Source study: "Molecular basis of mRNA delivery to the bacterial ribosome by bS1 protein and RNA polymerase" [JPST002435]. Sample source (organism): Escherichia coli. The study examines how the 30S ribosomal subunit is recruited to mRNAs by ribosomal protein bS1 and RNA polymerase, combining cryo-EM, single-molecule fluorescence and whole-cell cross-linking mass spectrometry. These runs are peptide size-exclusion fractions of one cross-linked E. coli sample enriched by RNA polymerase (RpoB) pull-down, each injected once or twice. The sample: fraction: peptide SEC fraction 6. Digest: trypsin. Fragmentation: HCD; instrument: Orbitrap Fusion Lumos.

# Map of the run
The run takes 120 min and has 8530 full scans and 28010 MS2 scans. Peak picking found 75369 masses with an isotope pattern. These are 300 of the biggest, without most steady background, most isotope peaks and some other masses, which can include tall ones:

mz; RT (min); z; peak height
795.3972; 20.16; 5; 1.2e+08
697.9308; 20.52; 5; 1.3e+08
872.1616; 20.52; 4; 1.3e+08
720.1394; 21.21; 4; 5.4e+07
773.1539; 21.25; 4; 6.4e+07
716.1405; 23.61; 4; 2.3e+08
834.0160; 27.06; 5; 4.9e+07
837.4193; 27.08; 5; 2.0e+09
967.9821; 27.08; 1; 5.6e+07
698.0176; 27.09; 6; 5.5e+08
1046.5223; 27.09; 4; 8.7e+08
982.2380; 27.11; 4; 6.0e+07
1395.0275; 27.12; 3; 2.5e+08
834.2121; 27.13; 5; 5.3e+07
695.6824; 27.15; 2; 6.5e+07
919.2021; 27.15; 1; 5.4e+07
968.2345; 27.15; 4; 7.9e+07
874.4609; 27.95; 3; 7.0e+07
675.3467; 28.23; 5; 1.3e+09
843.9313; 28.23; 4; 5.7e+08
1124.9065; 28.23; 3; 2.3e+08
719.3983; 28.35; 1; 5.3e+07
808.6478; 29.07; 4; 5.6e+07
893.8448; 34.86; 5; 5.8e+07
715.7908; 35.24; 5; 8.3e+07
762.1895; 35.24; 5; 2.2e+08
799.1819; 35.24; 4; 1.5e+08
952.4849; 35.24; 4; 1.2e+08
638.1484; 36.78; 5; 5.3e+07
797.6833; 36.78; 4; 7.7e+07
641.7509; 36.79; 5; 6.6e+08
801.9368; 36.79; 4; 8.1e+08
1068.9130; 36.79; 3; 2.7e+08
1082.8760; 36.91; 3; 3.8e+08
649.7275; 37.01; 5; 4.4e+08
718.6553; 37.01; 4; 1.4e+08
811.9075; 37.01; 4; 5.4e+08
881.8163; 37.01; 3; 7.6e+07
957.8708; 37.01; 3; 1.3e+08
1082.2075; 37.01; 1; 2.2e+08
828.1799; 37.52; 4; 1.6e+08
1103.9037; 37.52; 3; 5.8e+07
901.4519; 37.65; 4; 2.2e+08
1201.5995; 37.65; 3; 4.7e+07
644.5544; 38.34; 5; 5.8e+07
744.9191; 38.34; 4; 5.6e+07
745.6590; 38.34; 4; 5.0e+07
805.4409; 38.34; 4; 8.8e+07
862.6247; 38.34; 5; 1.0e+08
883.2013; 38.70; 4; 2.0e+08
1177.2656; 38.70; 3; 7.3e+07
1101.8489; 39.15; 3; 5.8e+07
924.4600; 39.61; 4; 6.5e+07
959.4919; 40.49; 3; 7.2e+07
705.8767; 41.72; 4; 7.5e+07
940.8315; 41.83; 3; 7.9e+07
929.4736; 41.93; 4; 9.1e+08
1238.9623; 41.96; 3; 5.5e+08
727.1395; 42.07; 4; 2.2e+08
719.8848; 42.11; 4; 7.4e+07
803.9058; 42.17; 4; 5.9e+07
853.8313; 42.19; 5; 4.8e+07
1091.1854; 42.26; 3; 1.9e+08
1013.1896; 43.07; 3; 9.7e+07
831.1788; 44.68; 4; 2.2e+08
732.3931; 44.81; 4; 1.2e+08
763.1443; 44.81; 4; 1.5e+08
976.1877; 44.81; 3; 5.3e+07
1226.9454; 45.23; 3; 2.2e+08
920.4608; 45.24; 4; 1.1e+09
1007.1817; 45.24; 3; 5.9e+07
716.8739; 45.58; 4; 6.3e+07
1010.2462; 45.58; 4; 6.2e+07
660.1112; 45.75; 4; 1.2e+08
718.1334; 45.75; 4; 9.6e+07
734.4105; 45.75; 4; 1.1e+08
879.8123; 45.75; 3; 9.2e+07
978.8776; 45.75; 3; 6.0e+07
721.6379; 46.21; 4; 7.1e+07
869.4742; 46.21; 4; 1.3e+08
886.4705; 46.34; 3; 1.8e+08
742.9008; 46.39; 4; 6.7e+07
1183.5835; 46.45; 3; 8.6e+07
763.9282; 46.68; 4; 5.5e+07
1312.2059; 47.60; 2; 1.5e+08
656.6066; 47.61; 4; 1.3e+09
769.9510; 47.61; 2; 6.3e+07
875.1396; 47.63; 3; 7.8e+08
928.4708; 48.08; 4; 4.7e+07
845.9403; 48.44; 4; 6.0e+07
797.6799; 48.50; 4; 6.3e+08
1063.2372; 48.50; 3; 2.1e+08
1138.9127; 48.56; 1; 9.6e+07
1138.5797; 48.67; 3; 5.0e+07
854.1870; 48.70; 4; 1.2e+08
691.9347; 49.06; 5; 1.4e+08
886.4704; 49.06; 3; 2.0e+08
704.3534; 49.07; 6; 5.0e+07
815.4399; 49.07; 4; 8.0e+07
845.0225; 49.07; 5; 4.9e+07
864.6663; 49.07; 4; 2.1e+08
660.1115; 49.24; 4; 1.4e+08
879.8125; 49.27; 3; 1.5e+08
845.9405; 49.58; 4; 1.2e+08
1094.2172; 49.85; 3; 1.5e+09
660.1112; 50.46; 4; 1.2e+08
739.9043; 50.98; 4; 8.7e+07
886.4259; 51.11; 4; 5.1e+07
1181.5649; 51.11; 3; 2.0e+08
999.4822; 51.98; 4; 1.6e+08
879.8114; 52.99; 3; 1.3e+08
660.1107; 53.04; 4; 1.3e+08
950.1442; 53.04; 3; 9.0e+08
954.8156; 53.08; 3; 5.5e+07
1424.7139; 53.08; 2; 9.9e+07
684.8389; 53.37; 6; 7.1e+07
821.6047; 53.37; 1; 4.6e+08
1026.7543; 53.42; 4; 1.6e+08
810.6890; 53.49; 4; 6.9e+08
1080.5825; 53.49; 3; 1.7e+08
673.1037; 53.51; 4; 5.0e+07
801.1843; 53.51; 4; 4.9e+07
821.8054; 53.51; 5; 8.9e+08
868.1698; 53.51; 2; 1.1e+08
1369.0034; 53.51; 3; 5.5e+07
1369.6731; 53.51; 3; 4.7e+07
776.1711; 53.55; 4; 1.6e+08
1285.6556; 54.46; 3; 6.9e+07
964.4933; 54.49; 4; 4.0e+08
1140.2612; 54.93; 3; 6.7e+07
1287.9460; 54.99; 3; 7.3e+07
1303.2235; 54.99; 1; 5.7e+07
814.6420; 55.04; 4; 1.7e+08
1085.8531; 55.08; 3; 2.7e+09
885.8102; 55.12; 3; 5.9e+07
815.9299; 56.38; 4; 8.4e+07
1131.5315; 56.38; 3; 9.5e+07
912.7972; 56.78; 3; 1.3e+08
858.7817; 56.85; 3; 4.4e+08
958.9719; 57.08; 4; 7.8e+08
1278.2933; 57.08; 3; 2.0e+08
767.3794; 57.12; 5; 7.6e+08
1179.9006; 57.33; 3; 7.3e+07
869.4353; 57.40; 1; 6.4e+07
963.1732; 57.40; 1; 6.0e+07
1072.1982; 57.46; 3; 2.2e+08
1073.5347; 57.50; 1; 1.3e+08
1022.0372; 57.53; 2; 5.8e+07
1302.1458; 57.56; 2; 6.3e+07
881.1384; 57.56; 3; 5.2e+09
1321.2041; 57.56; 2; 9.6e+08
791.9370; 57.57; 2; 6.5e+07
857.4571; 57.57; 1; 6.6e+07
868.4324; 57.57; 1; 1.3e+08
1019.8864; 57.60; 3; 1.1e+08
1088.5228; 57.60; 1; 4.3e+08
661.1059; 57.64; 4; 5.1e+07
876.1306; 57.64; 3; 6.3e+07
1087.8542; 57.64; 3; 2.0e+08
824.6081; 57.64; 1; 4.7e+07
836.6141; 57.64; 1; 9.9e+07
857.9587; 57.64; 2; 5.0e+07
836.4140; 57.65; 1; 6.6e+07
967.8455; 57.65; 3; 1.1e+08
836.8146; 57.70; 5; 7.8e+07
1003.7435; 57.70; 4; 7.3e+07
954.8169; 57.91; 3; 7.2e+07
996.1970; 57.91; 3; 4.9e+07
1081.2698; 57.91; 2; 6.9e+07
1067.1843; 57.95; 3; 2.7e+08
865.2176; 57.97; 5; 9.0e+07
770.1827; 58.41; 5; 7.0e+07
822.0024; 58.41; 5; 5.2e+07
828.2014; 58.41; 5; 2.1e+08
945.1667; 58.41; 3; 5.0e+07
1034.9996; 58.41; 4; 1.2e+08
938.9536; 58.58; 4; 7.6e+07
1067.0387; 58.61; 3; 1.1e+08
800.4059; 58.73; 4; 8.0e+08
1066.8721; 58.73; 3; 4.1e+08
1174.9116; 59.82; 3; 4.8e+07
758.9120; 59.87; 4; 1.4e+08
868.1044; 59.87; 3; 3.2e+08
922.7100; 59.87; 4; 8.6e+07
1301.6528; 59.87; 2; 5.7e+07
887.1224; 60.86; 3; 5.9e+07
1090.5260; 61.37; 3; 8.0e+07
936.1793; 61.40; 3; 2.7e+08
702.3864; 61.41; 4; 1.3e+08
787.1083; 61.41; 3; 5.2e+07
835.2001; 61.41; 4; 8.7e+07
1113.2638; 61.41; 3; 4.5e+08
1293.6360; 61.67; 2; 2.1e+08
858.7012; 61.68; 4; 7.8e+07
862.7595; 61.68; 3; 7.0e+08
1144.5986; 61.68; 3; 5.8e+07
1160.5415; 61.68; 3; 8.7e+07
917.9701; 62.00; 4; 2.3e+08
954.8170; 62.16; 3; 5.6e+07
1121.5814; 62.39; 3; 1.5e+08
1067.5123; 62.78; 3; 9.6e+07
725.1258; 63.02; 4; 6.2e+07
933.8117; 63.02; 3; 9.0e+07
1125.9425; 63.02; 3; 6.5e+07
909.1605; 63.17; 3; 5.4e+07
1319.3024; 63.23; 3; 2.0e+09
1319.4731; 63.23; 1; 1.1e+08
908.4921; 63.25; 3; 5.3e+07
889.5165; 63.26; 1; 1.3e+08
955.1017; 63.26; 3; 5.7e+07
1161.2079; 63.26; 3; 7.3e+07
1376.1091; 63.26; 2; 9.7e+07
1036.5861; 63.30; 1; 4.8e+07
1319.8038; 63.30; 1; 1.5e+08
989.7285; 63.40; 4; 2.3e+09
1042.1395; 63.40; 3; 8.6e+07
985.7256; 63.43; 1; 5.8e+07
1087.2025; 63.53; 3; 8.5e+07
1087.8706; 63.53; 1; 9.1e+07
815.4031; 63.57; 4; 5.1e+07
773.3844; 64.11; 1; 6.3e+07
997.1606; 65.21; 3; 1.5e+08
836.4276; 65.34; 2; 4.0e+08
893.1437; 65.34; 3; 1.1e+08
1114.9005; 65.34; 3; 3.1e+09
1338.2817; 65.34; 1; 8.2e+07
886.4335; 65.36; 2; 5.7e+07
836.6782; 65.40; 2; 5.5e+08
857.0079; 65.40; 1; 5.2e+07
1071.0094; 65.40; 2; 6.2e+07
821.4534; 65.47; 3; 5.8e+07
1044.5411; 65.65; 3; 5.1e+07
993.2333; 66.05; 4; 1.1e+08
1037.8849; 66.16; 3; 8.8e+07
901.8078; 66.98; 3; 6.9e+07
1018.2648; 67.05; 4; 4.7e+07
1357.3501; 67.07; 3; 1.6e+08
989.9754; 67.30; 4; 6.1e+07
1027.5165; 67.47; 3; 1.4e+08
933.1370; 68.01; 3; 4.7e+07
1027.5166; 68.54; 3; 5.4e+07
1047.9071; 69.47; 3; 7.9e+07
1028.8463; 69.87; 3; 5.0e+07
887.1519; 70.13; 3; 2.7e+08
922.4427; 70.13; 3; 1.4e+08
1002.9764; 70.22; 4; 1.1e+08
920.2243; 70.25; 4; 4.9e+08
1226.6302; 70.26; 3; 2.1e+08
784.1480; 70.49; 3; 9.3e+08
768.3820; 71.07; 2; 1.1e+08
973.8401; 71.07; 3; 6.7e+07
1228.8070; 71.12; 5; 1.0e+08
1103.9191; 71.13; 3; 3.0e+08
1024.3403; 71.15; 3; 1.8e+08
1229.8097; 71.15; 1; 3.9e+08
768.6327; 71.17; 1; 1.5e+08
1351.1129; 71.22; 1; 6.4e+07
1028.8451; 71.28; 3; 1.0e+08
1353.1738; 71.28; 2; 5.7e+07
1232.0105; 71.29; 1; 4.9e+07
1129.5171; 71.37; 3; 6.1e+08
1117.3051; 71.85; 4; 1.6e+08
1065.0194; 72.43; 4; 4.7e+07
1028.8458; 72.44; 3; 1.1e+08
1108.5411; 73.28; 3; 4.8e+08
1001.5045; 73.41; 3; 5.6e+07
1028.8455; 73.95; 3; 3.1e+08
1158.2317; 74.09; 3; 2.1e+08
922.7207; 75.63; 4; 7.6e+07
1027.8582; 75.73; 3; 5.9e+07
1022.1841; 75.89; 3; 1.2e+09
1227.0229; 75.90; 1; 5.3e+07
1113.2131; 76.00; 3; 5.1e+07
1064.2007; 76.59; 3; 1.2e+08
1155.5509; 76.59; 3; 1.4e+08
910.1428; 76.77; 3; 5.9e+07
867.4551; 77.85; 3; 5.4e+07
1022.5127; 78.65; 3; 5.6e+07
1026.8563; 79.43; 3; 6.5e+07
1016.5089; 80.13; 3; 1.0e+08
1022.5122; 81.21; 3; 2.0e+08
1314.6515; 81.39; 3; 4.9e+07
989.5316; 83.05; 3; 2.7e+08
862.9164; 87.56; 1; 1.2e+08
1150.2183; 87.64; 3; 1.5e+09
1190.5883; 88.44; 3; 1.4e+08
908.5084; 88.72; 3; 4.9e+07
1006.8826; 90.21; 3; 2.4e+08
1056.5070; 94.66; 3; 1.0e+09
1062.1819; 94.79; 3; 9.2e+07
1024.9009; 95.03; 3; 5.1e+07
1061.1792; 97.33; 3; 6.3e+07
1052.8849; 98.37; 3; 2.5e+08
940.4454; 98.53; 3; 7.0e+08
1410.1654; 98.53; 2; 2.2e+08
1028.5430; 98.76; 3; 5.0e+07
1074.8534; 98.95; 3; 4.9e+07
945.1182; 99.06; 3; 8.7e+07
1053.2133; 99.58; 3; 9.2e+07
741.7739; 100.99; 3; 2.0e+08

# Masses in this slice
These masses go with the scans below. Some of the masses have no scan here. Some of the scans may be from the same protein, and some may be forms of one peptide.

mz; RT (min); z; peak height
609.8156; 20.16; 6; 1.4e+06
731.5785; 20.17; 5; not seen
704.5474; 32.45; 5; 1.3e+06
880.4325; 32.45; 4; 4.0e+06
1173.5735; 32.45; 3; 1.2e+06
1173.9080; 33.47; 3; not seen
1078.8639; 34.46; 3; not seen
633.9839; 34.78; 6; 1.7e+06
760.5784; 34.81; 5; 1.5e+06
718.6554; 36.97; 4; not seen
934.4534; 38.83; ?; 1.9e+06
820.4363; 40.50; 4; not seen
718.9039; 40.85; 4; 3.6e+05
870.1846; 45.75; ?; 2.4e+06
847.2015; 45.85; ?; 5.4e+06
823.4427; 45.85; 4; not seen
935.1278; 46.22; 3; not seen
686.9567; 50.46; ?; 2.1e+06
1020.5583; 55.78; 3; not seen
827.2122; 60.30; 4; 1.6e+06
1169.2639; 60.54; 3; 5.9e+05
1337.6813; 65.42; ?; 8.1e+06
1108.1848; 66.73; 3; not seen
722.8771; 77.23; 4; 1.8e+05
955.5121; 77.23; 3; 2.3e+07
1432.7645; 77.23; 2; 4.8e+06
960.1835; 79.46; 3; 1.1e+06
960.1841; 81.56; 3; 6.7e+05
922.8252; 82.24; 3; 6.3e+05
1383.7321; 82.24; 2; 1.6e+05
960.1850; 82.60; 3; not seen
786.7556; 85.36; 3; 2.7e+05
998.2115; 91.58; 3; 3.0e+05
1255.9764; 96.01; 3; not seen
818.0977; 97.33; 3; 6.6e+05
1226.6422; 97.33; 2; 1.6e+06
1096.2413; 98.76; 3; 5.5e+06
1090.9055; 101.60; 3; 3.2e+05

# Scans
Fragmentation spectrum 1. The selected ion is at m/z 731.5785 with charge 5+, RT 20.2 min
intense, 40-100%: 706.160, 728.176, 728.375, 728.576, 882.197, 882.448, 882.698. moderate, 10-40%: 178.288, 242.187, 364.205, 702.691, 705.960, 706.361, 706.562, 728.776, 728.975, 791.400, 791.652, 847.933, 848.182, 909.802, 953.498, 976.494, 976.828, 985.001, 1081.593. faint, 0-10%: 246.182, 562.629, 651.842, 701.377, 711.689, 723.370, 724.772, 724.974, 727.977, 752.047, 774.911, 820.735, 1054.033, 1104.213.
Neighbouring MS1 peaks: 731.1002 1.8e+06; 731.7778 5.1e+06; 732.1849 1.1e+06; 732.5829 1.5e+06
Peak labels: y2 = 246.182, b6 2+ = 364.205, b14 3+ = 562.629, b11 2+ = 651.842, b12 2+ = 701.377, y21 3+ = 702.691, y33 5+ = 705.960, y33 5+ isotope = 706.160, y33 5+ 2nd isotope = 706.361, y33 5+ 3rd isotope = 706.562, precursor-H2O 5+ = 727.977, precursor-NH3 5+ = 728.176, precursor-NH3 5+ isotope = 728.375, precursor-NH3 5+ 2nd isotope = 728.576, precursor-NH3 5+ 3rd isotope = 728.776, b13 2+ = 774.911, b23 3+ = 820.735, y9 = 953.498, y28 3+ = 976.494, y28 3+ isotope = 976.828, y20 2+ = 985.001, y10 = 1081.593
Assignment: KHNLPHNSLNFVFHGGSGSTAQEIKDSVSYGVVK
Match confidence: 0.90
Protein: Fructose-bisphosphate aldolase class 2 (fbaA, P0AB72)

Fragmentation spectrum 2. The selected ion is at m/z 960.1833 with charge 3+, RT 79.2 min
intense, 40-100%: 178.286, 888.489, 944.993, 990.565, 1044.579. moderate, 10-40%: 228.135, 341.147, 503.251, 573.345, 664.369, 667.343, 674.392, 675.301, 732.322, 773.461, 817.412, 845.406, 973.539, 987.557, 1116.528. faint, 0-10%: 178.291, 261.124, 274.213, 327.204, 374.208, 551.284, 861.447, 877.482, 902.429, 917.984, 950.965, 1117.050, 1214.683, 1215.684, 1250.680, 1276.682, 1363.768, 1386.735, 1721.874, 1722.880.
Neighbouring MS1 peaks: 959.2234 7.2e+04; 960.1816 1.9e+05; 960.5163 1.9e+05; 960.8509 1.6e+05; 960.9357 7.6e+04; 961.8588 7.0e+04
Peak labels: none made
Assignment: unassigned

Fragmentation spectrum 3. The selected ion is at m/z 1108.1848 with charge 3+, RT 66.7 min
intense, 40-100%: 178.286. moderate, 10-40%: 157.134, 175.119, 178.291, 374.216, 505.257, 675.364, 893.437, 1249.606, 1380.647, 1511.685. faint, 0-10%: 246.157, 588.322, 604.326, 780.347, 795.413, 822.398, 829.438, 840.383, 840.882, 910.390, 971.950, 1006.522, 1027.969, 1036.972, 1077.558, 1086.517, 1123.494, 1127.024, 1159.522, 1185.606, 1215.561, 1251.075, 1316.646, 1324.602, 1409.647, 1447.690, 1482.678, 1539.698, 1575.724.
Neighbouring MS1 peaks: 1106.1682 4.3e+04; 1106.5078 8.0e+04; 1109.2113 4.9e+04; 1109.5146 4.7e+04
Peak labels: y1 = 175.119, y2 = 246.157, y3 = 374.216, y4 = 505.257, y5 = 604.326, y6 = 675.364, y7 = 822.398, y8-CH4SO = 829.438, b16-H2O 2+ = 840.383, b16-NH3 2+ = 840.882, y8 = 893.437, b8 = 910.390, y9 = 1006.522, b19-H2O 2+ = 1027.969, b19 2+ = 1036.972, y10 = 1077.558, precursor-CH4SO 3+ = 1086.517, y12-CH4SO = 1185.606, y12 = 1249.606, y13-CH4SO = 1316.646, y13 = 1380.647, y14-CH4SO = 1447.690, b14 = 1482.678, y14 = 1511.685
Assignment: EAC[Carbamidomethyl]PMHLAPTSSTVNTLMMGDALAM[Oxidation]AVMQAR via the M+1 peak
Match confidence: 0.85
Close rivals: EAC[Carbamidomethyl]PMHLAPTSSTVN[Deamidated]TLMMGDALAM[Oxidation]AVMQAR (0.05)
Protein: Arabinose 5-phosphate isomerase GutQ (gutQ, Q8X4S5)

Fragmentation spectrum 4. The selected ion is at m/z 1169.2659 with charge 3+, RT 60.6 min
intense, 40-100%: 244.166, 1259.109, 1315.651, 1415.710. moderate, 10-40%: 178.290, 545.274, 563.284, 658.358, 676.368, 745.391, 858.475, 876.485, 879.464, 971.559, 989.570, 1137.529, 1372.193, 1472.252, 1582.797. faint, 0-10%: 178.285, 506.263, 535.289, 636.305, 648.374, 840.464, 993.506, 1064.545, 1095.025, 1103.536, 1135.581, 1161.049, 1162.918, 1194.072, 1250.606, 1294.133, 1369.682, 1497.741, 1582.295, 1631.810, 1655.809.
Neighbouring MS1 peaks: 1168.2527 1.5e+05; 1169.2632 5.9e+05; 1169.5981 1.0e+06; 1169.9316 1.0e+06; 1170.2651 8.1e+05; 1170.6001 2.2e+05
Peak labels: y2 = 244.166, y4 = 506.263, a6 = 535.289, b6-H2O = 545.274, b6 = 563.284, internal PLYFD = 636.305, a7 = 648.374, b7-H2O = 658.358, b7 = 676.368, b8-H2O = 745.391, b9-H2O = 858.475, b9 = 876.485, y7 = 879.464, b10-H2O = 971.559, b10 = 989.570, y8 = 993.506, y9 = 1064.545, y21-NH3 2+ = 1095.025, y21 2+ = 1103.536, y10 = 1135.581, y22 2+ = 1161.049, y24-NH3 2+ = 1250.606, y24 2+ = 1259.109, y25 2+ = 1315.651, y12 = 1369.682, y26 2+ = 1372.193, y27 2+ = 1415.710, y28 2+ = 1472.252, y14 = 1497.741, y30 2+ = 1582.295, y30 2+ isotope = 1582.797, b32 2+ = 1631.810, y16 = 1655.809
Assignment: LAGTGYLSILPVDQGVEHSAGASFAANPLYFDPK
Match confidence: 0.99
Protein: Fructose-bisphosphate aldolase class 1 (fbaB, P0A991)

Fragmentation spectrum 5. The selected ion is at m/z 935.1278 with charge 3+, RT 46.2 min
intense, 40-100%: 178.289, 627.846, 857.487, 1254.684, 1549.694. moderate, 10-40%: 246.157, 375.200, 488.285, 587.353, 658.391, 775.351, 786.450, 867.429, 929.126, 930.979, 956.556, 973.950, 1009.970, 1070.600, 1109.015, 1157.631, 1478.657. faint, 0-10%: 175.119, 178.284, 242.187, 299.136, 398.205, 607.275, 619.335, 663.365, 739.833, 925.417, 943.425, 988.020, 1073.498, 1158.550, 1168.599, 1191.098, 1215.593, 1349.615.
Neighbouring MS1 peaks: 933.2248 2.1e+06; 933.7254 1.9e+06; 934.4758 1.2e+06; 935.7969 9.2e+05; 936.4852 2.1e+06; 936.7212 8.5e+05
Peak labels: y1 = 175.119, internal LK = 242.187, y2 = 246.157, internal PSN = 299.136, y3 = 375.200, internal PSNV = 398.205, y4 = 488.285, y5 = 587.353, y12-NH3 2+ = 619.335, y12 2+ = 627.846, y6 = 658.391, y13 2+ = 663.365, b12 2+ = 739.833, b13 2+ = 775.351, y7 = 786.450, y8 = 857.487, b8-H2O = 925.417, precursor-H2O 3+ = 929.126, y17 2+ = 930.979, b8 = 943.425, y9 = 956.556, b17 2+ = 973.950, y10 = 1070.600, b19 2+ = 1073.498, b20 2+ = 1109.015, y11 = 1157.631, b21 2+ = 1158.550, y21 2+ = 1191.098, y12 = 1254.684, b11 = 1349.615, b12 = 1478.657, b13 = 1549.694
Assignment: ASYTMEFLKYDEAPSNVAQAVIEAR
Match confidence: 0.99
Protein: Elongation factor G (fusA, P0A6N0)

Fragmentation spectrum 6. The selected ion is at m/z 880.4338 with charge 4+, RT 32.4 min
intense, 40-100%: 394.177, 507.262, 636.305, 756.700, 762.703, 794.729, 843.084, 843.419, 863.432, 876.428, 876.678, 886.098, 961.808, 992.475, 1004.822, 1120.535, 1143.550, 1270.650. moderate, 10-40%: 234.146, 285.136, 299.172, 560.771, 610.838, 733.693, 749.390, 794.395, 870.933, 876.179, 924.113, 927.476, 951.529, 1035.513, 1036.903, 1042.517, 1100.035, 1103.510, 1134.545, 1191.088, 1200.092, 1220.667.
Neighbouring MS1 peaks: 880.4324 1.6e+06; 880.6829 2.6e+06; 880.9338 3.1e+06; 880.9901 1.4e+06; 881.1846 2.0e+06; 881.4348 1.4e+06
Peak labels: y2 = 234.146, b2 = 285.136, y3 = 394.177, y4 = 507.262, y9 2+ = 560.771, y5 = 636.305, b20 3+ = 733.693, y6 = 749.390, b21 3+ = 762.703, b23 3+ = 843.084, b23 3+ isotope = 843.419, y7 = 863.432, b16 2+ = 870.933, precursor-NH3 4+ = 876.179, precursor-NH3 4+ isotope = 876.428, precursor-NH3 4+ 2nd isotope = 876.678, b24 3+ = 886.098, b25 3+ = 924.113, b17 2+ = 927.476, b26 3+ = 961.808, y8 = 992.475, b27 3+ = 1004.822, b19 2+ = 1035.513, b28 3+ = 1042.517, b20 2+ = 1100.035, y9-NH3 = 1103.510, y9 = 1120.535, b21-H2O 2+ = 1134.545, b21 2+ = 1143.550, b22-H2O 2+ = 1191.088, b22 2+ = 1200.092
Assignment: HFAATGKPLFSSHMIDLSEESLQENIEIC[Carbamidomethyl]SK
Match confidence: 0.90
Protein: Fructose-bisphosphate aldolase class 2 (fbaA, P0AB72)

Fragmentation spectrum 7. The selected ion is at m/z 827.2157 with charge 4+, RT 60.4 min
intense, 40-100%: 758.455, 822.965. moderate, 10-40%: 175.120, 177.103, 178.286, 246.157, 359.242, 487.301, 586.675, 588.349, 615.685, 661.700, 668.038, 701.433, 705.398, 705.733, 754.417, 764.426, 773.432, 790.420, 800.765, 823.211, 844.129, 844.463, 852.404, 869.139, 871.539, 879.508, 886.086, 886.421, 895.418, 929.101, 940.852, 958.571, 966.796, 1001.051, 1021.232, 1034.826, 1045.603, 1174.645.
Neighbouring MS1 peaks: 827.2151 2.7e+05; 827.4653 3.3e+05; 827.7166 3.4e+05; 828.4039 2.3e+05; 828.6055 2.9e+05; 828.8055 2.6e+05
Peak labels: y1 = 175.120, y2 = 246.157, y3 = 359.242, y4 = 487.301, b17 3+ = 586.675, y5 = 588.349, b18 3+ = 615.685, y6 = 701.433, b22 3+ = 754.417, y7 = 758.455, b15-H2O 2+ = 764.426, b15 2+ = 773.432, b16 2+ = 822.965, b26 3+ = 869.139, y8 = 871.539, b17 2+ = 879.508, y9 = 958.571, b20-H2O 2+ = 1001.051, y10 = 1045.603, y11 = 1174.645
Assignment: VREQVQAAHALGLTAVISSSIESSLGLTQLAR
Match confidence: 0.90
Protein: o-succinylbenzoate synthase (menC, P58484)

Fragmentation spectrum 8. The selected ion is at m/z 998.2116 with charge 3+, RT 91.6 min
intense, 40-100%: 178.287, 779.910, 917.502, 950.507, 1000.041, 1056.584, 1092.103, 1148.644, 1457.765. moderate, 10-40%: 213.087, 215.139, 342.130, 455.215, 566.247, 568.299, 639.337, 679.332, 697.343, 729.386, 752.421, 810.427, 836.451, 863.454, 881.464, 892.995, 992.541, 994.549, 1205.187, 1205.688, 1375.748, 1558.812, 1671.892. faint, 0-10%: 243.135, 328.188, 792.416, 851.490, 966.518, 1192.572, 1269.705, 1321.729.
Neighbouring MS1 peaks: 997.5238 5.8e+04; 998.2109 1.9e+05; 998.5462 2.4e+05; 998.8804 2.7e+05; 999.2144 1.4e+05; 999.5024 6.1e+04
Peak labels: internal PD = 213.087, a2 = 215.139, b2 = 243.135, internal LVD = 328.188, internal PDE = 342.130, b4 = 455.215, b5-H2O = 566.247, internal PDELL = 568.299, internal PDELLA = 639.337, b6-H2O = 679.332, b6 = 697.343, y13 2+ = 729.386, y14 2+ = 779.910, b7-H2O = 792.416, b7 = 810.427, y15 2+ = 836.451, b8-H2O = 863.454, b8 = 881.464, y16 2+ = 892.995, y25 3+ = 917.502, y17 2+ = 950.507, precursor-NH3 3+ = 992.541, b9 = 994.549, y18 2+ = 1000.041, y19 2+ = 1056.584, y20 2+ = 1092.103, y21 2+ = 1148.644, y22 2+ = 1205.187, y22 2+ isotope = 1205.688, y23 2+ = 1269.705, b12 = 1321.729, y25 2+ = 1375.748, y13 = 1457.765, y14 = 1558.812, y15 = 1671.892
Assignment: ELPDELLALVDIITPNETEAEKLTGIR
Match confidence: 0.90
Protein: Ribokinase (rbsK, P0A9J7)

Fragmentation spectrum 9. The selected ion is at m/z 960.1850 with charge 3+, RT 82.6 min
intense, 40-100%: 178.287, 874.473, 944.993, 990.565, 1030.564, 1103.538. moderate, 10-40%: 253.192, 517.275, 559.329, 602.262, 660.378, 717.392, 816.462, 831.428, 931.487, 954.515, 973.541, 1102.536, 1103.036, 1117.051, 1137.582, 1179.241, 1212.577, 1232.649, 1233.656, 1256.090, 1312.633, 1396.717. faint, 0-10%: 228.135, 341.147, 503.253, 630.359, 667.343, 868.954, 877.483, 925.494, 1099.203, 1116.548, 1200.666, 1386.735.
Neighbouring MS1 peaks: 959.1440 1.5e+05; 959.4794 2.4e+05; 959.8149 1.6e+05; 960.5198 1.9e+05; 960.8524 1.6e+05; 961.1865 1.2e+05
Peak labels: none made
Assignment: unassigned

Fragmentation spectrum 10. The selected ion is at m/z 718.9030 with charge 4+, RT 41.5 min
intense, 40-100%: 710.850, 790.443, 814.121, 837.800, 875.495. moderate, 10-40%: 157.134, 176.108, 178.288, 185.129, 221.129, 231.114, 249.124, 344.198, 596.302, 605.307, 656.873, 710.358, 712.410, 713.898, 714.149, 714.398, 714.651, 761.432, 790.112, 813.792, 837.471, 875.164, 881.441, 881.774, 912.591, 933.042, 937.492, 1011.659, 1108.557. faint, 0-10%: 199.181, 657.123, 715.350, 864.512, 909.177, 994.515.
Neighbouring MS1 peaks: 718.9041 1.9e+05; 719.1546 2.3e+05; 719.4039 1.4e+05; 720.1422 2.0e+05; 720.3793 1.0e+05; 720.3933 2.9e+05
Peak labels: internal IA-CO = 157.134, internal IA = 185.129, a2 = 221.129, b2-H2O = 231.114, b2 = 249.124, b3-H2O = 344.198, y25 4+ = 656.873, y25 4+ isotope = 657.123, y20 3+ = 712.410, precursor-H2O 4+ = 714.398, precursor-NH3 4+ = 714.651, y21 3+ = 761.432, y22 3+ = 790.443, y23 3+ = 814.121, y24 3+ = 837.800, y16 2+ = 864.512, y25 3+ = 875.495, y26 3+ = 909.177, y8 = 912.591, y17 2+ = 933.042, y9 = 1011.659
Assignment: FTIAASFGNVHGVYKPGN[Deamidated]VVLTPTILR
Match confidence: 0.80
Protein: Fructose-bisphosphate aldolase class 2 (fbaA, P0AB72), if the peptide is right

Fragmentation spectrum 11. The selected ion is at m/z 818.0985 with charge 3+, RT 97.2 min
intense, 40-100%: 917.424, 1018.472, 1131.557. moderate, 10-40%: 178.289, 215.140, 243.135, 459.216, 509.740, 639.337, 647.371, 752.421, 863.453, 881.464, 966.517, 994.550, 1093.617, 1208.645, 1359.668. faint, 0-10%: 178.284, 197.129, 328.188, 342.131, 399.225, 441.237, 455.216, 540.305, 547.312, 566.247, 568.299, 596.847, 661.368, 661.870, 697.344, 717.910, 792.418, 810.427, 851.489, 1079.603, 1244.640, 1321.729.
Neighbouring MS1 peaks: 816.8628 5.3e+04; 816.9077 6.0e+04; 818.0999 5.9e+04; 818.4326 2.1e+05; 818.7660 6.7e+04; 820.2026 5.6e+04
Against scan 8, this peptide measures about 540.34 Da lighter. The peaks in common include that scan's b2, b4, b6, b7, b8, b9 and b12. Moved by the same mass, divided by the ion's charge: scan 8's y13 to 917.424 (y8 here), y13 2+ to 459.216 (y8 2+ here), y14 to 1018.472 (y9 here), y14 2+ to 509.740 (y9 2+ here), y15 to 1131.557 (y10 here).
Peak labels: a2 = 215.140, b2 = 243.135, internal LVD = 328.188, internal PDE = 342.131, internal ALVD = 399.225, b4 = 455.216, y8 2+ = 459.216, y9 2+ = 509.740, b5-H2O = 566.247, internal PDELL = 568.299, internal PDELLA = 639.337, b6 = 697.344, b7-H2O = 792.418, b7 = 810.427, b8-H2O = 863.453, b8 = 881.464, y8 = 917.424, b9 = 994.550, y9 = 1018.472, b10 = 1093.617, y10 = 1131.557, b11 = 1208.645, y11 = 1244.640, b12 = 1321.729, y12 = 1359.668
Assignment: ELPDELLALVDIITPNETEAEK
Match confidence: 0.99
Protein: Ribokinase (rbsK, P0A9J7)

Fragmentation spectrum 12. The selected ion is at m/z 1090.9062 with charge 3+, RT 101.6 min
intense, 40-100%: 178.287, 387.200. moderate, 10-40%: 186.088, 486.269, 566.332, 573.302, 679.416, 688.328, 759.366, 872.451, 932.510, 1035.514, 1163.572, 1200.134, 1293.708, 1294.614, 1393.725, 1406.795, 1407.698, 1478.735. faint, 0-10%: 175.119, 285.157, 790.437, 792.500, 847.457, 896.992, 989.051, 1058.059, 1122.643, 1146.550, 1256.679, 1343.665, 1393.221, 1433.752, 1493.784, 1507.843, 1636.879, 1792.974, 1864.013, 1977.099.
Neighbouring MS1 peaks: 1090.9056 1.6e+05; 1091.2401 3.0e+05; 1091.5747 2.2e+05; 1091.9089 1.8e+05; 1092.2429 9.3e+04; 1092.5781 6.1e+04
Peak labels: y1 = 175.119, b2 = 186.088, b3 = 285.157, y3 = 387.200, y4 = 486.269, b6 = 566.332, y5 = 573.302, b7 = 679.416, y6 = 688.328, y7 = 759.366, b8 = 792.500, y8 = 872.451, y9 = 1035.514, y10-NH3 = 1146.550, y10 = 1163.572, b13 = 1293.708, y11 = 1294.614, b14 = 1406.795, y12 = 1407.698, y13 = 1478.735, y28 2+ = 1493.784, b15 = 1507.843, b16 = 1636.879, b18 = 1792.974, b19 = 1864.013, b20 = 1977.099
Assignment: GQVPALLLDDGTLLTEGVAIMQYLADSVPDR
Match confidence: 0.99
Protein: Glutathione S-transferase GstA (gstA, P0A9D3)

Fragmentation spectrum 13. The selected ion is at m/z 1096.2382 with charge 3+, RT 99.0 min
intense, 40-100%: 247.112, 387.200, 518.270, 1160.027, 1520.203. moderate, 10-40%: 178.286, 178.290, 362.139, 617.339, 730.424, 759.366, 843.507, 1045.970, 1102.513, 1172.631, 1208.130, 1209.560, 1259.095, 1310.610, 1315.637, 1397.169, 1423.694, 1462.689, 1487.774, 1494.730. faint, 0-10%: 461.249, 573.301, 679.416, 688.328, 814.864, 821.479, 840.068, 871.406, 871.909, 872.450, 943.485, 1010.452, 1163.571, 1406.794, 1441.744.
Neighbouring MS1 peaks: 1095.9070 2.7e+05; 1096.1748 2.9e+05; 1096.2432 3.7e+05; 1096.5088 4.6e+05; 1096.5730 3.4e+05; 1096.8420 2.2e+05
Relative to scan 12, this peptide measures about 16.00 Da heavier. Shared peaks include that scan's b7, b14, y3, y5, y6, y7, y8 and y10. Shifted by that mass: scan 12's y11 to 1310.610, y12 to 1423.694, y13 to 1494.730.
Peak labels: y3 = 387.200, y5 = 573.301, b7 = 679.416, y6 = 688.328, y7 = 759.366, y8 = 872.450, y10 = 1163.571, y11 = 1310.610, b14 = 1406.794, y12 = 1423.694, y13 = 1494.730
Assignment: GQVPALLLDDGTLLTEGVAIM[Oxidation]QYLADSVPDR
Match confidence: 0.90
Protein: Glutathione S-transferase GstA (gstA, P0A9D3)

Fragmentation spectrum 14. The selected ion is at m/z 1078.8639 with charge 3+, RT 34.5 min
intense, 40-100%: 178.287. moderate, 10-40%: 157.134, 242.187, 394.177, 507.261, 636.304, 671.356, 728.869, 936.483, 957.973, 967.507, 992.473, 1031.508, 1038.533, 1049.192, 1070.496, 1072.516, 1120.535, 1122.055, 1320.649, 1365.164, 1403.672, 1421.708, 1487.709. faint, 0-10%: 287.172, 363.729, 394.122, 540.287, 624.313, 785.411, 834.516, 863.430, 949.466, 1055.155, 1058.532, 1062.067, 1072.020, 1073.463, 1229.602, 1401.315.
Relative to scan 6, this peptide measures about 284.14 Da lighter. The peaks in common include scan 6's y3, y4, y5, y7, y8 and y9. Shifted by that mass, divided by the ion's charge: scan 6's b16 2+ to 728.869 (b14 2+ here), b17 2+ to 785.411 (b15 2+ here), b20 2+ to 957.973 (b18 2+ here).
Peak labels: internal TGK = 287.172, y3 = 394.177, y4 = 507.261, b11-H2O 2+ = 540.287, y5 = 636.304, b13 2+ = 671.356, b14 2+ = 728.869, b15 2+ = 785.411, y7 = 863.430, b18 2+ = 957.973, y8 = 992.473, y27 3+ = 1031.508, y9 = 1120.535, b21 2+ = 1122.055, y11 = 1320.649, y24 2+ = 1403.672, y26-NH3 2+ = 1487.709
Assignment: AATGKPLFSSHMIDLSEESLQENIEIC[Carbamidomethyl]SK
Match confidence: 0.90
Protein: Fructose-bisphosphate aldolase class 2 (fbaA, P0AB72)

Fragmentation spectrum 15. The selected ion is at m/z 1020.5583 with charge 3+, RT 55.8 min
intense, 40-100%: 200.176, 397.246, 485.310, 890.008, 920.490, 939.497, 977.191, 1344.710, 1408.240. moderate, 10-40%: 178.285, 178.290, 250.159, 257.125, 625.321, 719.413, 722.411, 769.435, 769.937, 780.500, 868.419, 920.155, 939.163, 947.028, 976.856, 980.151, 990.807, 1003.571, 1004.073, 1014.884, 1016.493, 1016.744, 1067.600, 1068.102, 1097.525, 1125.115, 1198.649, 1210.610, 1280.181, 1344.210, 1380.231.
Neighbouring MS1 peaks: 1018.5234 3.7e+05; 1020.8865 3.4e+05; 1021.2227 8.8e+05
Peak labels: internal QAG = 257.125, b4-NH3 = 397.246, b5 = 485.310, b15 2+ = 769.435, b15 2+ isotope = 769.937, b8 = 780.500, b18 2+ = 890.008, b19 2+ = 947.028, b20 2+ = 1003.571, b20 2+ isotope = 1004.073, precursor-NH3 3+ = 1014.884, b21 2+ = 1067.600, b21 2+ isotope = 1068.102, b22 2+ = 1125.115, b23 2+ = 1198.649, b24 2+ = 1280.181, b25 2+ = 1344.210, b25 2+ isotope = 1344.710, b27 2+ = 1408.240
Assignment: KITAAPVVDENGKLTGAINLQDFYQAGII
Match confidence: 0.90
Protein: Arabinose 5-phosphate isomerase GutQ (gutQ, Q8X4S5)

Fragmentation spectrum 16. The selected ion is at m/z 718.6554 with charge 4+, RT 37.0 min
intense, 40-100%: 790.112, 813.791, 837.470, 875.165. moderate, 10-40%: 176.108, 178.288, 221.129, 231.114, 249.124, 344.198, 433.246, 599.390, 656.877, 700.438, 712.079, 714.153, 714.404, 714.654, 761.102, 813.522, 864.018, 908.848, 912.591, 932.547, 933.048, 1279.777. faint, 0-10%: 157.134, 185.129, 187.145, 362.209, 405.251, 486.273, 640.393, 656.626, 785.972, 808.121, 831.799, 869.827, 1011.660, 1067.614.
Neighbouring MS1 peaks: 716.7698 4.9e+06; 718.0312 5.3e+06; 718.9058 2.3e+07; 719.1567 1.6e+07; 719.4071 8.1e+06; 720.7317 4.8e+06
Peak labels: internal IA-CO = 157.134, internal IA = 185.129, a2 = 221.129, b2-H2O = 231.114, b2 = 249.124, b3-H2O = 344.198, b3 = 362.209, a4 = 405.251, b4 = 433.246, b5-H2O = 486.273, y5 = 599.390, y12 2+ = 640.393, y25 4+ = 656.626, y25 4+ isotope = 656.877, y6 = 700.438, y20 3+ = 712.079, precursor-H2O 4+ = 714.153, precursor-NH3 4+ = 714.404, precursor-NH3 4+ isotope = 714.654, y21 3+ = 761.102, y14 2+ = 785.972, y22 3+ = 790.112, y7 = 813.522, y23 3+ = 813.791, y24 3+ = 837.470, y16 2+ = 864.018, y25 3+ = 875.165, y26 3+ = 908.848, y8 = 912.591, y17 2+ = 932.547, y17 2+ isotope = 933.048, y9 = 1011.660, y20 2+ = 1067.614, y12 = 1279.777
Assignment: FTIAASFGNVHGVYKPGNVVLTPTILR
Match confidence: 0.99
Protein: Fructose-bisphosphate aldolase class 2 (fbaA, P0AB72)

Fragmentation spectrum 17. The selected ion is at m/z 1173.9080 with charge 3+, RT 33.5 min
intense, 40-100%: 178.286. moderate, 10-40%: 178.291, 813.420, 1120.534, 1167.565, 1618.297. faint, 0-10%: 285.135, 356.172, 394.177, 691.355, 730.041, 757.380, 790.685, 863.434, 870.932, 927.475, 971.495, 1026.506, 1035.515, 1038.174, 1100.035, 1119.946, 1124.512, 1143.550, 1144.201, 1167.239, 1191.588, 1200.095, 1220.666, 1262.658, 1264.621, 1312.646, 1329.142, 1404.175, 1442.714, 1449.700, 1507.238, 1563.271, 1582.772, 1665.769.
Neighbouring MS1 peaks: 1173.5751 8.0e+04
Peak labels: b2 = 285.135, b3 = 356.172, y3 = 394.177, b13 2+ = 691.355, b15 2+ = 813.420, y7 = 863.434, b16 2+ = 870.932, b17 2+ = 927.475, b19-H2O 2+ = 1026.506, b19 2+ = 1035.515, b20 2+ = 1100.035, y9 = 1120.534, b21 2+ = 1143.550, precursor-H2O 3+ = 1167.565, b22-NH3 2+ = 1191.588, b22 2+ = 1200.095, y12 = 1449.700, b28 2+ = 1563.271, y14 = 1665.769
Assignment: HFAATGKPLFSSHMIDLSEESLQENIEIC[Carbamidomethyl]SK via the M+1 peak
Match confidence: 0.90
Protein: Fructose-bisphosphate aldolase class 2 (fbaA, P0AB72)

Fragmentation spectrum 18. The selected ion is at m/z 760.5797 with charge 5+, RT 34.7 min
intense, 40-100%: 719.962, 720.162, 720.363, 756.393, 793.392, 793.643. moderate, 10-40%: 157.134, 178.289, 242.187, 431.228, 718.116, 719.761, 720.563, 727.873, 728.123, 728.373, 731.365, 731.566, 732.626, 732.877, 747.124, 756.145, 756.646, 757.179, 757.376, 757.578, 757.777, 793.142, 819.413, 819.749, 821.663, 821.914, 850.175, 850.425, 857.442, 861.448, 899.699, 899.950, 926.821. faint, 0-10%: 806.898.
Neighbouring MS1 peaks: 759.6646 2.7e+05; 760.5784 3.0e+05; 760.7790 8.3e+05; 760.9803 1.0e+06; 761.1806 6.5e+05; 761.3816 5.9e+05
Peak labels: y7 2+ = 431.228, y34 5+ = 719.761, y34 5+ isotope = 719.962, y34 5+ 2nd isotope = 720.162, y34 5+ 3rd isotope = 720.363, precursor-NH3 5+ = 757.179, precursor-NH3 5+ isotope = 757.376, precursor-NH3 5+ 2nd isotope = 757.578, precursor-NH3 5+ 3rd isotope = 757.777, y13 2+ = 806.898, y7 = 861.448
Assignment: FGPTNIWDTAAGHAVAAAAGAHVHDWQGKPLDYTPR
Match confidence: 0.60
Protein: 3'(2'),5'-bisphosphate nucleotidase CysQ (cysQ, P22255), if the peptide is right

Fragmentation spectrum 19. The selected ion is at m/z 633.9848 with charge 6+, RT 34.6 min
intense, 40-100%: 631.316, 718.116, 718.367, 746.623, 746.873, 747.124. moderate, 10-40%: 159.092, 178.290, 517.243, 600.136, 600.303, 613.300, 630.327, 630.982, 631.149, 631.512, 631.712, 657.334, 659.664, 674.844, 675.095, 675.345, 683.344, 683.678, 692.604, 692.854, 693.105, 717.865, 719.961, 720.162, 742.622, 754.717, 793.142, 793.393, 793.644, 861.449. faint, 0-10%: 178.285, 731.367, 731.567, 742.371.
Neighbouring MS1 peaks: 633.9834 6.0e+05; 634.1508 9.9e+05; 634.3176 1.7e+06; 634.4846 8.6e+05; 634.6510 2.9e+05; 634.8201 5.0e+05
Peak labels: imm(W) = 159.092, b5 = 517.243, b6-NH3 = 613.300, b6 = 630.327, precursor-H2O 6+ = 630.982, precursor-NH3 6+ = 631.149, precursor-NH3 6+ isotope = 631.316, y17 3+ = 659.664, y18 3+ = 683.344, y18 3+ isotope = 683.678, y7 = 861.449
Assignment: FGPTNIWDTAAGHAVAAAAGAHVHDWQGKPLDYTPR
Match confidence: 0.60
Protein: 3'(2'),5'-bisphosphate nucleotidase CysQ (cysQ, P22255), if the peptide is right

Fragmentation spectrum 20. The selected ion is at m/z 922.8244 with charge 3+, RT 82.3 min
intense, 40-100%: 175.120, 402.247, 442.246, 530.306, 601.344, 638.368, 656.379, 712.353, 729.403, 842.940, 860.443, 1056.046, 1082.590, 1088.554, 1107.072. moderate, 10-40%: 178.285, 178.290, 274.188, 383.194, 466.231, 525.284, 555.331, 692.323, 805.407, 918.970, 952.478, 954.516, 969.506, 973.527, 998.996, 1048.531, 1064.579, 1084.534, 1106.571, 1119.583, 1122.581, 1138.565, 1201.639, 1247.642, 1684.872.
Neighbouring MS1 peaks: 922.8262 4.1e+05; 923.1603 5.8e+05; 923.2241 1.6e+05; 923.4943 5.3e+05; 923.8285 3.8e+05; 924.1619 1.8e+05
Peak labels: y1 = 175.120, y2 = 274.188, internal PGLD = 383.194, y3 = 402.247, b4 = 442.246, y4 = 530.306, b5 = 555.331, y5 = 601.344, b6-H2O = 638.368, b6 = 656.379, y6 = 729.403, y15 2+ = 842.940, y7 = 860.443, b9 = 969.506, y8 = 973.527, y19 2+ = 1056.046, b10-H2O = 1064.579, b10 = 1082.590, y9 = 1088.554, y20 2+ = 1106.571, y20 2+ isotope = 1107.072, y10 = 1201.639, y22-NH3 2+ = 1247.642, y15 = 1684.872
Assignment: IAAWLTPDTIPGLDTLDLMQAQQVR
Match confidence: 0.99
Protein: o-succinylbenzoate synthase (menC, P58484)

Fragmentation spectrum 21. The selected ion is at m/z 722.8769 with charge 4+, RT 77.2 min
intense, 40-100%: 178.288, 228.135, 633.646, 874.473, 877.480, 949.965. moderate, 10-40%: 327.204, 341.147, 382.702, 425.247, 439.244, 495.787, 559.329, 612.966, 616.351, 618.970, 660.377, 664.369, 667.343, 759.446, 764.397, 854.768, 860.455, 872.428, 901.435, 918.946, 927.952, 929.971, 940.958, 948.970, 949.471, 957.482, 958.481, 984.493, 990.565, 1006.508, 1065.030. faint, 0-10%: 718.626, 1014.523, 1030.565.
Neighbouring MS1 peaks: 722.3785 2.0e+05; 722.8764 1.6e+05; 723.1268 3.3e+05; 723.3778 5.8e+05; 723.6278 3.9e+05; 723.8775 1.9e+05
Peak labels: b2 = 228.135, b3 = 327.204, internal PEN = 341.147, y5 = 559.329, y6 = 660.377, internal PENPII = 664.369, b6 = 667.343, y7 = 759.446, b7 = 764.397, b8-NH3 = 860.455, y8 = 874.473, b8 = 877.480, y17 2+ = 901.435, y18-H2O 2+ = 940.958, y18 2+ = 949.965, b9 = 990.565, y19 2+ = 1006.508, y10 = 1030.565
Assignment: LNVPENPIIPYIEGDGIGVDVTPAMLK plus an aluminium ion in place of three protons (+23.958 Da), site not determined
Match confidence: 0.40
Protein: Isocitrate dehydrogenase [NADP] (icd, P08200), if the peptide is right

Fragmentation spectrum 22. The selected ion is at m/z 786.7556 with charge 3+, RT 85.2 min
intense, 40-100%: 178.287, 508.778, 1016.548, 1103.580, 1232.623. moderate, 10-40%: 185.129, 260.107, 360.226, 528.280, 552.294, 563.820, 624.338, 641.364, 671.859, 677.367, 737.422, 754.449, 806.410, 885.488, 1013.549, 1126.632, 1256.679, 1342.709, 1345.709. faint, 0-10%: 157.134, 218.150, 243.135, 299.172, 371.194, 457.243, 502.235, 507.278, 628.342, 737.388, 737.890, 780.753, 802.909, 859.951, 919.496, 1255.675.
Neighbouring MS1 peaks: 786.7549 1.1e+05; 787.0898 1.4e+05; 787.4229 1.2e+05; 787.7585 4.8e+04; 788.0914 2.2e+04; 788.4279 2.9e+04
Peak labels: a2 = 157.134, b2 = 185.129, y2 = 218.150, internal LE = 243.135, internal MQ = 260.107, b3 = 299.172, y4 = 360.226, internal QLE = 371.194, b5 = 457.243, internal MQLE = 502.235, y10 2+ = 508.778, b6 = 528.280, y11 2+ = 552.294, b7-NH3 = 624.338, b7 = 641.364, y7 = 677.367, y14 2+ = 737.388, b8-NH3 = 737.422, y14 2+ isotope = 737.890, b8 = 754.449, precursor-H2O 3+ = 780.753, y15 2+ = 802.909, y8 = 806.410, b9 = 885.488, y9 = 919.496, b10 = 1013.549, y10 = 1016.548, y11 = 1103.580, b11 = 1126.632, y12 = 1232.623, b12 = 1255.675, b12 isotope = 1256.679, b13 = 1342.709, y13 = 1345.709
Assignment: IANASALLMQLESPLESVMAAAK
Match confidence: 0.99
Protein: Ribokinase (rbsK, P0A9J7)

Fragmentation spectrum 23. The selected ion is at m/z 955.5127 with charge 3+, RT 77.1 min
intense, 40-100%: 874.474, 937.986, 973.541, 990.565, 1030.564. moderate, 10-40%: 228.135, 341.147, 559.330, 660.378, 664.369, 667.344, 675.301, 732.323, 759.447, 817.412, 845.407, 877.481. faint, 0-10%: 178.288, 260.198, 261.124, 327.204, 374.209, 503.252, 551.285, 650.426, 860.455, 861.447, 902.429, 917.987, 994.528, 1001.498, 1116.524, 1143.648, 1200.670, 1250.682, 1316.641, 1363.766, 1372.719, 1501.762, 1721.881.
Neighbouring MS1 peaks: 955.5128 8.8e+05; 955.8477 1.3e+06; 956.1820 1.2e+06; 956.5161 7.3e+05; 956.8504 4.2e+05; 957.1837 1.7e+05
Peak labels: b2 = 228.135, y2 = 260.198, internal PY = 261.124, b3 = 327.204, internal PEN = 341.147, y3-NH3 = 374.209, internal PYIE = 503.252, internal PENPI = 551.285, y5 = 559.330, y6 = 660.378, internal PENPII = 664.369, b6 = 667.344, internal PYIEGD = 675.301, y7 = 759.447, b8-NH3 = 860.455, y8 = 874.474, b8 = 877.481, y18 2+ = 937.986, y9 = 973.541, b9 = 990.565, y19 2+ = 994.528, y10 = 1030.564, y11 = 1143.648, y12 = 1200.670, b11 = 1250.682, b12 = 1363.766, y14 = 1372.719, y15 = 1501.762, b16 = 1721.881
Assignment: LNVPENPIIPYIEGDGIGVDVTPAMLK
Match confidence: 0.99
Protein: Isocitrate dehydrogenase [NADP] (icd, P08200)

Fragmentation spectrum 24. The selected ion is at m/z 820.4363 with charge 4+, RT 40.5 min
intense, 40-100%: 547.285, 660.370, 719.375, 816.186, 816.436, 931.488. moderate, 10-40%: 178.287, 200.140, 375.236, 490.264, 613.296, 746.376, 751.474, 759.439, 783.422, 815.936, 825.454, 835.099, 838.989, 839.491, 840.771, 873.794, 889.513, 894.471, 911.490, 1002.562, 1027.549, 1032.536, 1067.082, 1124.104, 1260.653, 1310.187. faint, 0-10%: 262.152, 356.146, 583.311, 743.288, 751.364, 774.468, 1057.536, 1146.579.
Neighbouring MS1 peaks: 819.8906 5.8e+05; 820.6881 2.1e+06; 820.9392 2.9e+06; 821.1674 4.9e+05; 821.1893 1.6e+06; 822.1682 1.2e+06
Peak labels: b2 = 200.140, y2 = 262.152, internal PEE = 356.146, y3 = 375.236, y4 = 490.264, y5 = 547.285, y6 = 660.370, y14 2+ = 751.364, b7 = 751.474, y7 = 759.439, b14 2+ = 774.468, b21 3+ = 783.422, precursor-H2O 4+ = 815.936, precursor-NH3 4+ = 816.186, precursor-NH3 4+ isotope = 816.436, b15 2+ = 838.989, b15 2+ isotope = 839.491, b23 3+ = 840.771, b24 3+ = 873.794, b16 2+ = 889.513, b25 3+ = 911.490, y9 = 931.488, b18 2+ = 1002.562, y10 = 1032.536, b19 2+ = 1067.082, b20 2+ = 1124.104, y11 = 1146.579, b23 2+ = 1260.653, b24 2+ = 1310.187
Assignment: AKPVLLEPIMKVEVETPEENTGDVIGDLSR
Match confidence: 0.99
Protein: Elongation factor G (fusA, P0A6N0)

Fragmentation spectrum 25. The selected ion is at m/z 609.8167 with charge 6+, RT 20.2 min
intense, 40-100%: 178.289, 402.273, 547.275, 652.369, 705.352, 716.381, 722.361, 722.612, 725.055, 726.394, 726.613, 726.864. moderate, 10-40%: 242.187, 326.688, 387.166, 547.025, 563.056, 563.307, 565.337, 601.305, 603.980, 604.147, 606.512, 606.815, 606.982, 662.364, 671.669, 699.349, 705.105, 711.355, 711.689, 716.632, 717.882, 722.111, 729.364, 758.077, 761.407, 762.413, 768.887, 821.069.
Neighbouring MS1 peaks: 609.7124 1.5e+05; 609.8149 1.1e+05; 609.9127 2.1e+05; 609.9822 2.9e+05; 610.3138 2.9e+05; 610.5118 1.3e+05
Peak labels: y6 2+ = 326.688, y4 = 402.273, y5 = 565.337, precursor-H2O 6+ = 606.815, precursor-NH3 6+ = 606.982, y6 = 652.369, y12 2+ = 662.364, b20 3+ = 711.355, b20 3+ isotope = 711.689, y13-NH3 2+ = 717.882, y13 2+ = 726.394
Assignment: KHNLPHNSLNFVFHGGSGSTAQEIKDSVSYGVVK
Match confidence: 0.60
Protein: Fructose-bisphosphate aldolase class 2 (fbaA, P0AB72), if the peptide is right

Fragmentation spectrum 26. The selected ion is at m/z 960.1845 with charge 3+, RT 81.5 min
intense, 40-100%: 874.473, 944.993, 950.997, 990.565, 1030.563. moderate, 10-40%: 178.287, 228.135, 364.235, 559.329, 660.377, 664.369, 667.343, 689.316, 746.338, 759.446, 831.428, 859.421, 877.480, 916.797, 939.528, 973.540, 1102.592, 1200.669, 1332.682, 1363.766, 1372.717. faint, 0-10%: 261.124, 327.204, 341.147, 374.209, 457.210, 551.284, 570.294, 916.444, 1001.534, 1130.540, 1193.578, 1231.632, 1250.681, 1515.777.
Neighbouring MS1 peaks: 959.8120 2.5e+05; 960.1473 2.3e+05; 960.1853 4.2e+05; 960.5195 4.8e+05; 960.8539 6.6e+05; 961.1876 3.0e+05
Compared with scan 23, the neutral mass is about 14.02 Da heavier. Recurring here: scan 23's y5, y6, y7, y8, y9, y10, y12 and y14. Shifted by that mass, divided by the ion's charge: that scan's y15 to 1515.777, y18 2+ to 944.993, y19 2+ to 1001.534.
Peak labels: b2 = 228.135, internal PY = 261.124, b3 = 327.204, internal PEN = 341.147, y3-NH3 = 374.209, internal PENPI = 551.284, y5 = 559.329, y6 = 660.377, internal PENPII = 664.369, b6 = 667.343, internal PYIE[Methyl]GD = 689.316, y7 = 759.446, y8 = 874.473, b8 = 877.480, y18 2+ = 944.993, y9 = 973.540, b9 = 990.565, y19 2+ = 1001.534, y10 = 1030.563, y12 = 1200.669, b11 = 1250.681, b12 = 1363.766, y14 = 1372.717, y15 = 1515.777
Assignment: LNVPENPIIPYIE[Methyl]GDGIGVDVTPAMLK
Match confidence: 0.85
Protein: Isocitrate dehydrogenase [NADP] (icd, P08200)

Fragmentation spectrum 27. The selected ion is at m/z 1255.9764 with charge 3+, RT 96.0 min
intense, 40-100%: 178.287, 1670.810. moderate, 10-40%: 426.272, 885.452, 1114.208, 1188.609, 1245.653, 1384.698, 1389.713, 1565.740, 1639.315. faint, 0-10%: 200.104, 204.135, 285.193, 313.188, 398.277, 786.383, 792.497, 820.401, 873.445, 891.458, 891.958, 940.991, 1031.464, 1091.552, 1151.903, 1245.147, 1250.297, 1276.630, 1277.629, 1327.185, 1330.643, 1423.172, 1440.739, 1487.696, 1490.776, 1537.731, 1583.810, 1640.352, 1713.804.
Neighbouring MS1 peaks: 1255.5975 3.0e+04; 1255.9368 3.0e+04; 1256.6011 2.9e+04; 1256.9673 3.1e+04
Peak labels: b8 = 786.383, y8 = 873.445, b9 = 885.452, y17 2+ = 891.958, y24 2+ = 1245.653, precursor-NH3 3+ = 1250.297, b12 = 1276.630, b12 isotope = 1277.629, y25 2+ = 1327.185, y26 2+ = 1384.698, b13 = 1389.713, y28 2+ = 1490.776, y30 2+ = 1583.810, b32-NH3 2+ = 1639.315, y31 2+ = 1640.352
Assignment: GVQAMLDAVIDYLPSPVDVPAIN[Deamidated]GILDDGKDTPAER
Match confidence: 0.30
Protein: Elongation factor G (fusA, P0A6N0), if the peptide is right

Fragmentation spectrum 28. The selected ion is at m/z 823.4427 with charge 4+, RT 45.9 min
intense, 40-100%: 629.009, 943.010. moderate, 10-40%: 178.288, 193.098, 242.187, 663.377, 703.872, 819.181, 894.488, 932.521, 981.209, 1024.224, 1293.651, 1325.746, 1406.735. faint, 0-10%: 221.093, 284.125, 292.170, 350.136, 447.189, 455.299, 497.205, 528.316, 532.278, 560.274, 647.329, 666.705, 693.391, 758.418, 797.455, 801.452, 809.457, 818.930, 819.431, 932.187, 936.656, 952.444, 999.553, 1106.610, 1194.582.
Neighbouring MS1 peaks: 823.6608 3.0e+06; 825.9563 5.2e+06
Peak labels: a2 = 193.098, b2 = 221.093, y2-H2O = 242.187, internal PGE = 284.125, b3 = 350.136, internal PGEY = 447.189, b4 = 497.205, b10-H2O 2+ = 560.274, y17 3+ = 629.009, b12 2+ = 647.329, y12 2+ = 663.377, y18 3+ = 666.705, b13 2+ = 703.872, y7-H2O = 797.455, y14 2+ = 801.452, precursor-NH3 4+ = 819.181, precursor-NH3 4+ isotope = 819.431, y16 2+ = 894.488, y26 3+ = 932.187, y26 3+ isotope = 932.521, y17 2+ = 943.010, b8 = 952.444, y27 3+ = 981.209, y18 2+ = 999.553, y28 3+ = 1024.224, b11 = 1194.582, b12 = 1293.651, y12 = 1325.746, b13 = 1406.735
Assignment: GYEFINDIKGGVIPGEYIPAVDKGIQEQLK
Match confidence: 0.90
Protein: Elongation factor G (fusA, P0A6N0)

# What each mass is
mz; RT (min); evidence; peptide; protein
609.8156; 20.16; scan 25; KHNLPHNSLNFVFHGGSGSTAQEIKDSVSYGVVK (uncertain); fbaA, if the peptide is right
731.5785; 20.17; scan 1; KHNLPHNSLNFVFHGGSGSTAQEIKDSVSYGVVK; fbaA
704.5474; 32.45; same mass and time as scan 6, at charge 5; HFAATGKPLFSSHMIDLSEESLQENIEIC[Carbamidomethyl]SK; fbaA
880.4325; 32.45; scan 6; HFAATGKPLFSSHMIDLSEESLQENIEIC[Carbamidomethyl]SK; fbaA
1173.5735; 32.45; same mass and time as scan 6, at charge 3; HFAATGKPLFSSHMIDLSEESLQENIEIC[Carbamidomethyl]SK; fbaA
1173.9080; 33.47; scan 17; HFAATGKPLFSSHMIDLSEESLQENIEIC[Carbamidomethyl]SK via the M+1 peak; fbaA
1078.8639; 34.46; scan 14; AATGKPLFSSHMIDLSEESLQENIEIC[Carbamidomethyl]SK; fbaA
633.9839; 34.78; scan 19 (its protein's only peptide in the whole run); FGPTNIWDTAAGHAVAAAAGAHVHDWQGKPLDYTPR (uncertain); cysQ, if the peptide is right (rests on one peptide)
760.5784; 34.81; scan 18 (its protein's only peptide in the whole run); FGPTNIWDTAAGHAVAAAAGAHVHDWQGKPLDYTPR (uncertain); cysQ, if the peptide is right (rests on one peptide)
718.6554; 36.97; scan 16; FTIAASFGNVHGVYKPGNVVLTPTILR; fbaA
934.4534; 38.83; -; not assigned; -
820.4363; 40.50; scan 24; AKPVLLEPIMKVEVETPEENTGDVIGDLSR; fusA
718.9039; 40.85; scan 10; FTIAASFGNVHGVYKPGN[Deamidated]VVLTPTILR (uncertain); fbaA, if the peptide is right
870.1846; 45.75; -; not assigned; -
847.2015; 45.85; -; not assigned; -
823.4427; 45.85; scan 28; GYEFINDIKGGVIPGEYIPAVDKGIQEQLK; fusA
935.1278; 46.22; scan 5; ASYTMEFLKYDEAPSNVAQAVIEAR; fusA
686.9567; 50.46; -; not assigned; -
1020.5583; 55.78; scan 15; KITAAPVVDENGKLTGAINLQDFYQAGII; gutQ
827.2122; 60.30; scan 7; VREQVQAAHALGLTAVISSSIESSLGLTQLAR; menC
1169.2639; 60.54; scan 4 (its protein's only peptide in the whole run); LAGTGYLSILPVDQGVEHSAGASFAANPLYFDPK; fbaB (rests on one peptide)
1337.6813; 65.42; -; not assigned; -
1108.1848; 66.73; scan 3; EAC[Carbamidomethyl]PMHLAPTSSTVNTLMMGDALAM[Oxidation]AVMQAR via the M+1 peak; gutQ
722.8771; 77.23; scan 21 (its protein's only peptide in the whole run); LNVPENPIIPYIEGDGIGVDVTPAMLK and an aluminium ion in place of three protons (+23.958 Da), position not fixed by the fragments (only a guess); icd, if the peptide is right (rests on one peptide)
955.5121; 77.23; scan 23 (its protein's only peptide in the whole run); LNVPENPIIPYIEGDGIGVDVTPAMLK; icd (rests on one peptide)
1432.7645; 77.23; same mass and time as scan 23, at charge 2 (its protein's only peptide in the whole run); LNVPENPIIPYIEGDGIGVDVTPAMLK; icd (rests on one peptide)
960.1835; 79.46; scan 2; not assigned; -
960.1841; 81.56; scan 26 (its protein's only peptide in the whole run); LNVPENPIIPYIE[Methyl]GDGIGVDVTPAMLK; icd (rests on one peptide)
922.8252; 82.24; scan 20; IAAWLTPDTIPGLDTLDLMQAQQVR; menC
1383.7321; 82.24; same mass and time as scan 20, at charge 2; IAAWLTPDTIPGLDTLDLMQAQQVR; menC
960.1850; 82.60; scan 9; not assigned; -
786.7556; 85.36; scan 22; IANASALLMQLESPLESVMAAAK; rbsK
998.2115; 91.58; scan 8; ELPDELLALVDIITPNETEAEKLTGIR; rbsK
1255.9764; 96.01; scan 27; GVQAMLDAVIDYLPSPVDVPAIN[Deamidated]GILDDGKDTPAER (only a guess); fusA, if the peptide is right
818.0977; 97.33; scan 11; ELPDELLALVDIITPNETEAEK; rbsK
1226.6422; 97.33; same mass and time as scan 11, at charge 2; ELPDELLALVDIITPNETEAEK; rbsK
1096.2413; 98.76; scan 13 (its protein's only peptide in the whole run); GQVPALLLDDGTLLTEGVAIM[Oxidation]QYLADSVPDR; gstA (rests on one peptide)
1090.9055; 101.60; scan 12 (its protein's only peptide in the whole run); GQVPALLLDDGTLLTEGVAIMQYLADSVPDR; gstA (rests on one peptide)

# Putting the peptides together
- Scans 1, 6, 14, 16 and 17: 4 peptides of Fructose-bisphosphate aldolase class 2 (fbaA, P0AB72). These scans cover residues 130-160, 217-243 and 252-285 of its 359 residues. Scans 10 and 25 may belong here too.
- Scans 3 and 15: 2 peptides of Arabinose 5-phosphate isomerase GutQ (gutQ, Q8X4S5). These scans cover residues 145-175 and 293-321 of its 321 residues.
- Scans 5, 24 and 28: 3 peptides of Elongation factor G (fusA, P0A6N0). These scans cover residues 533-562, 608-637 and 678-702 of its 704 residues. Scan 27 may belong here too.
- Scans 7 and 20: 2 peptides of o-succinylbenzoate synthase (menC, P58484). These scans cover residues 245-301 of its 320 residues.
- Scans 8, 11 and 22: 3 peptides of Ribokinase (rbsK, P0A9J7). These scans cover residues 132-154 and 172-198 of its 309 residues.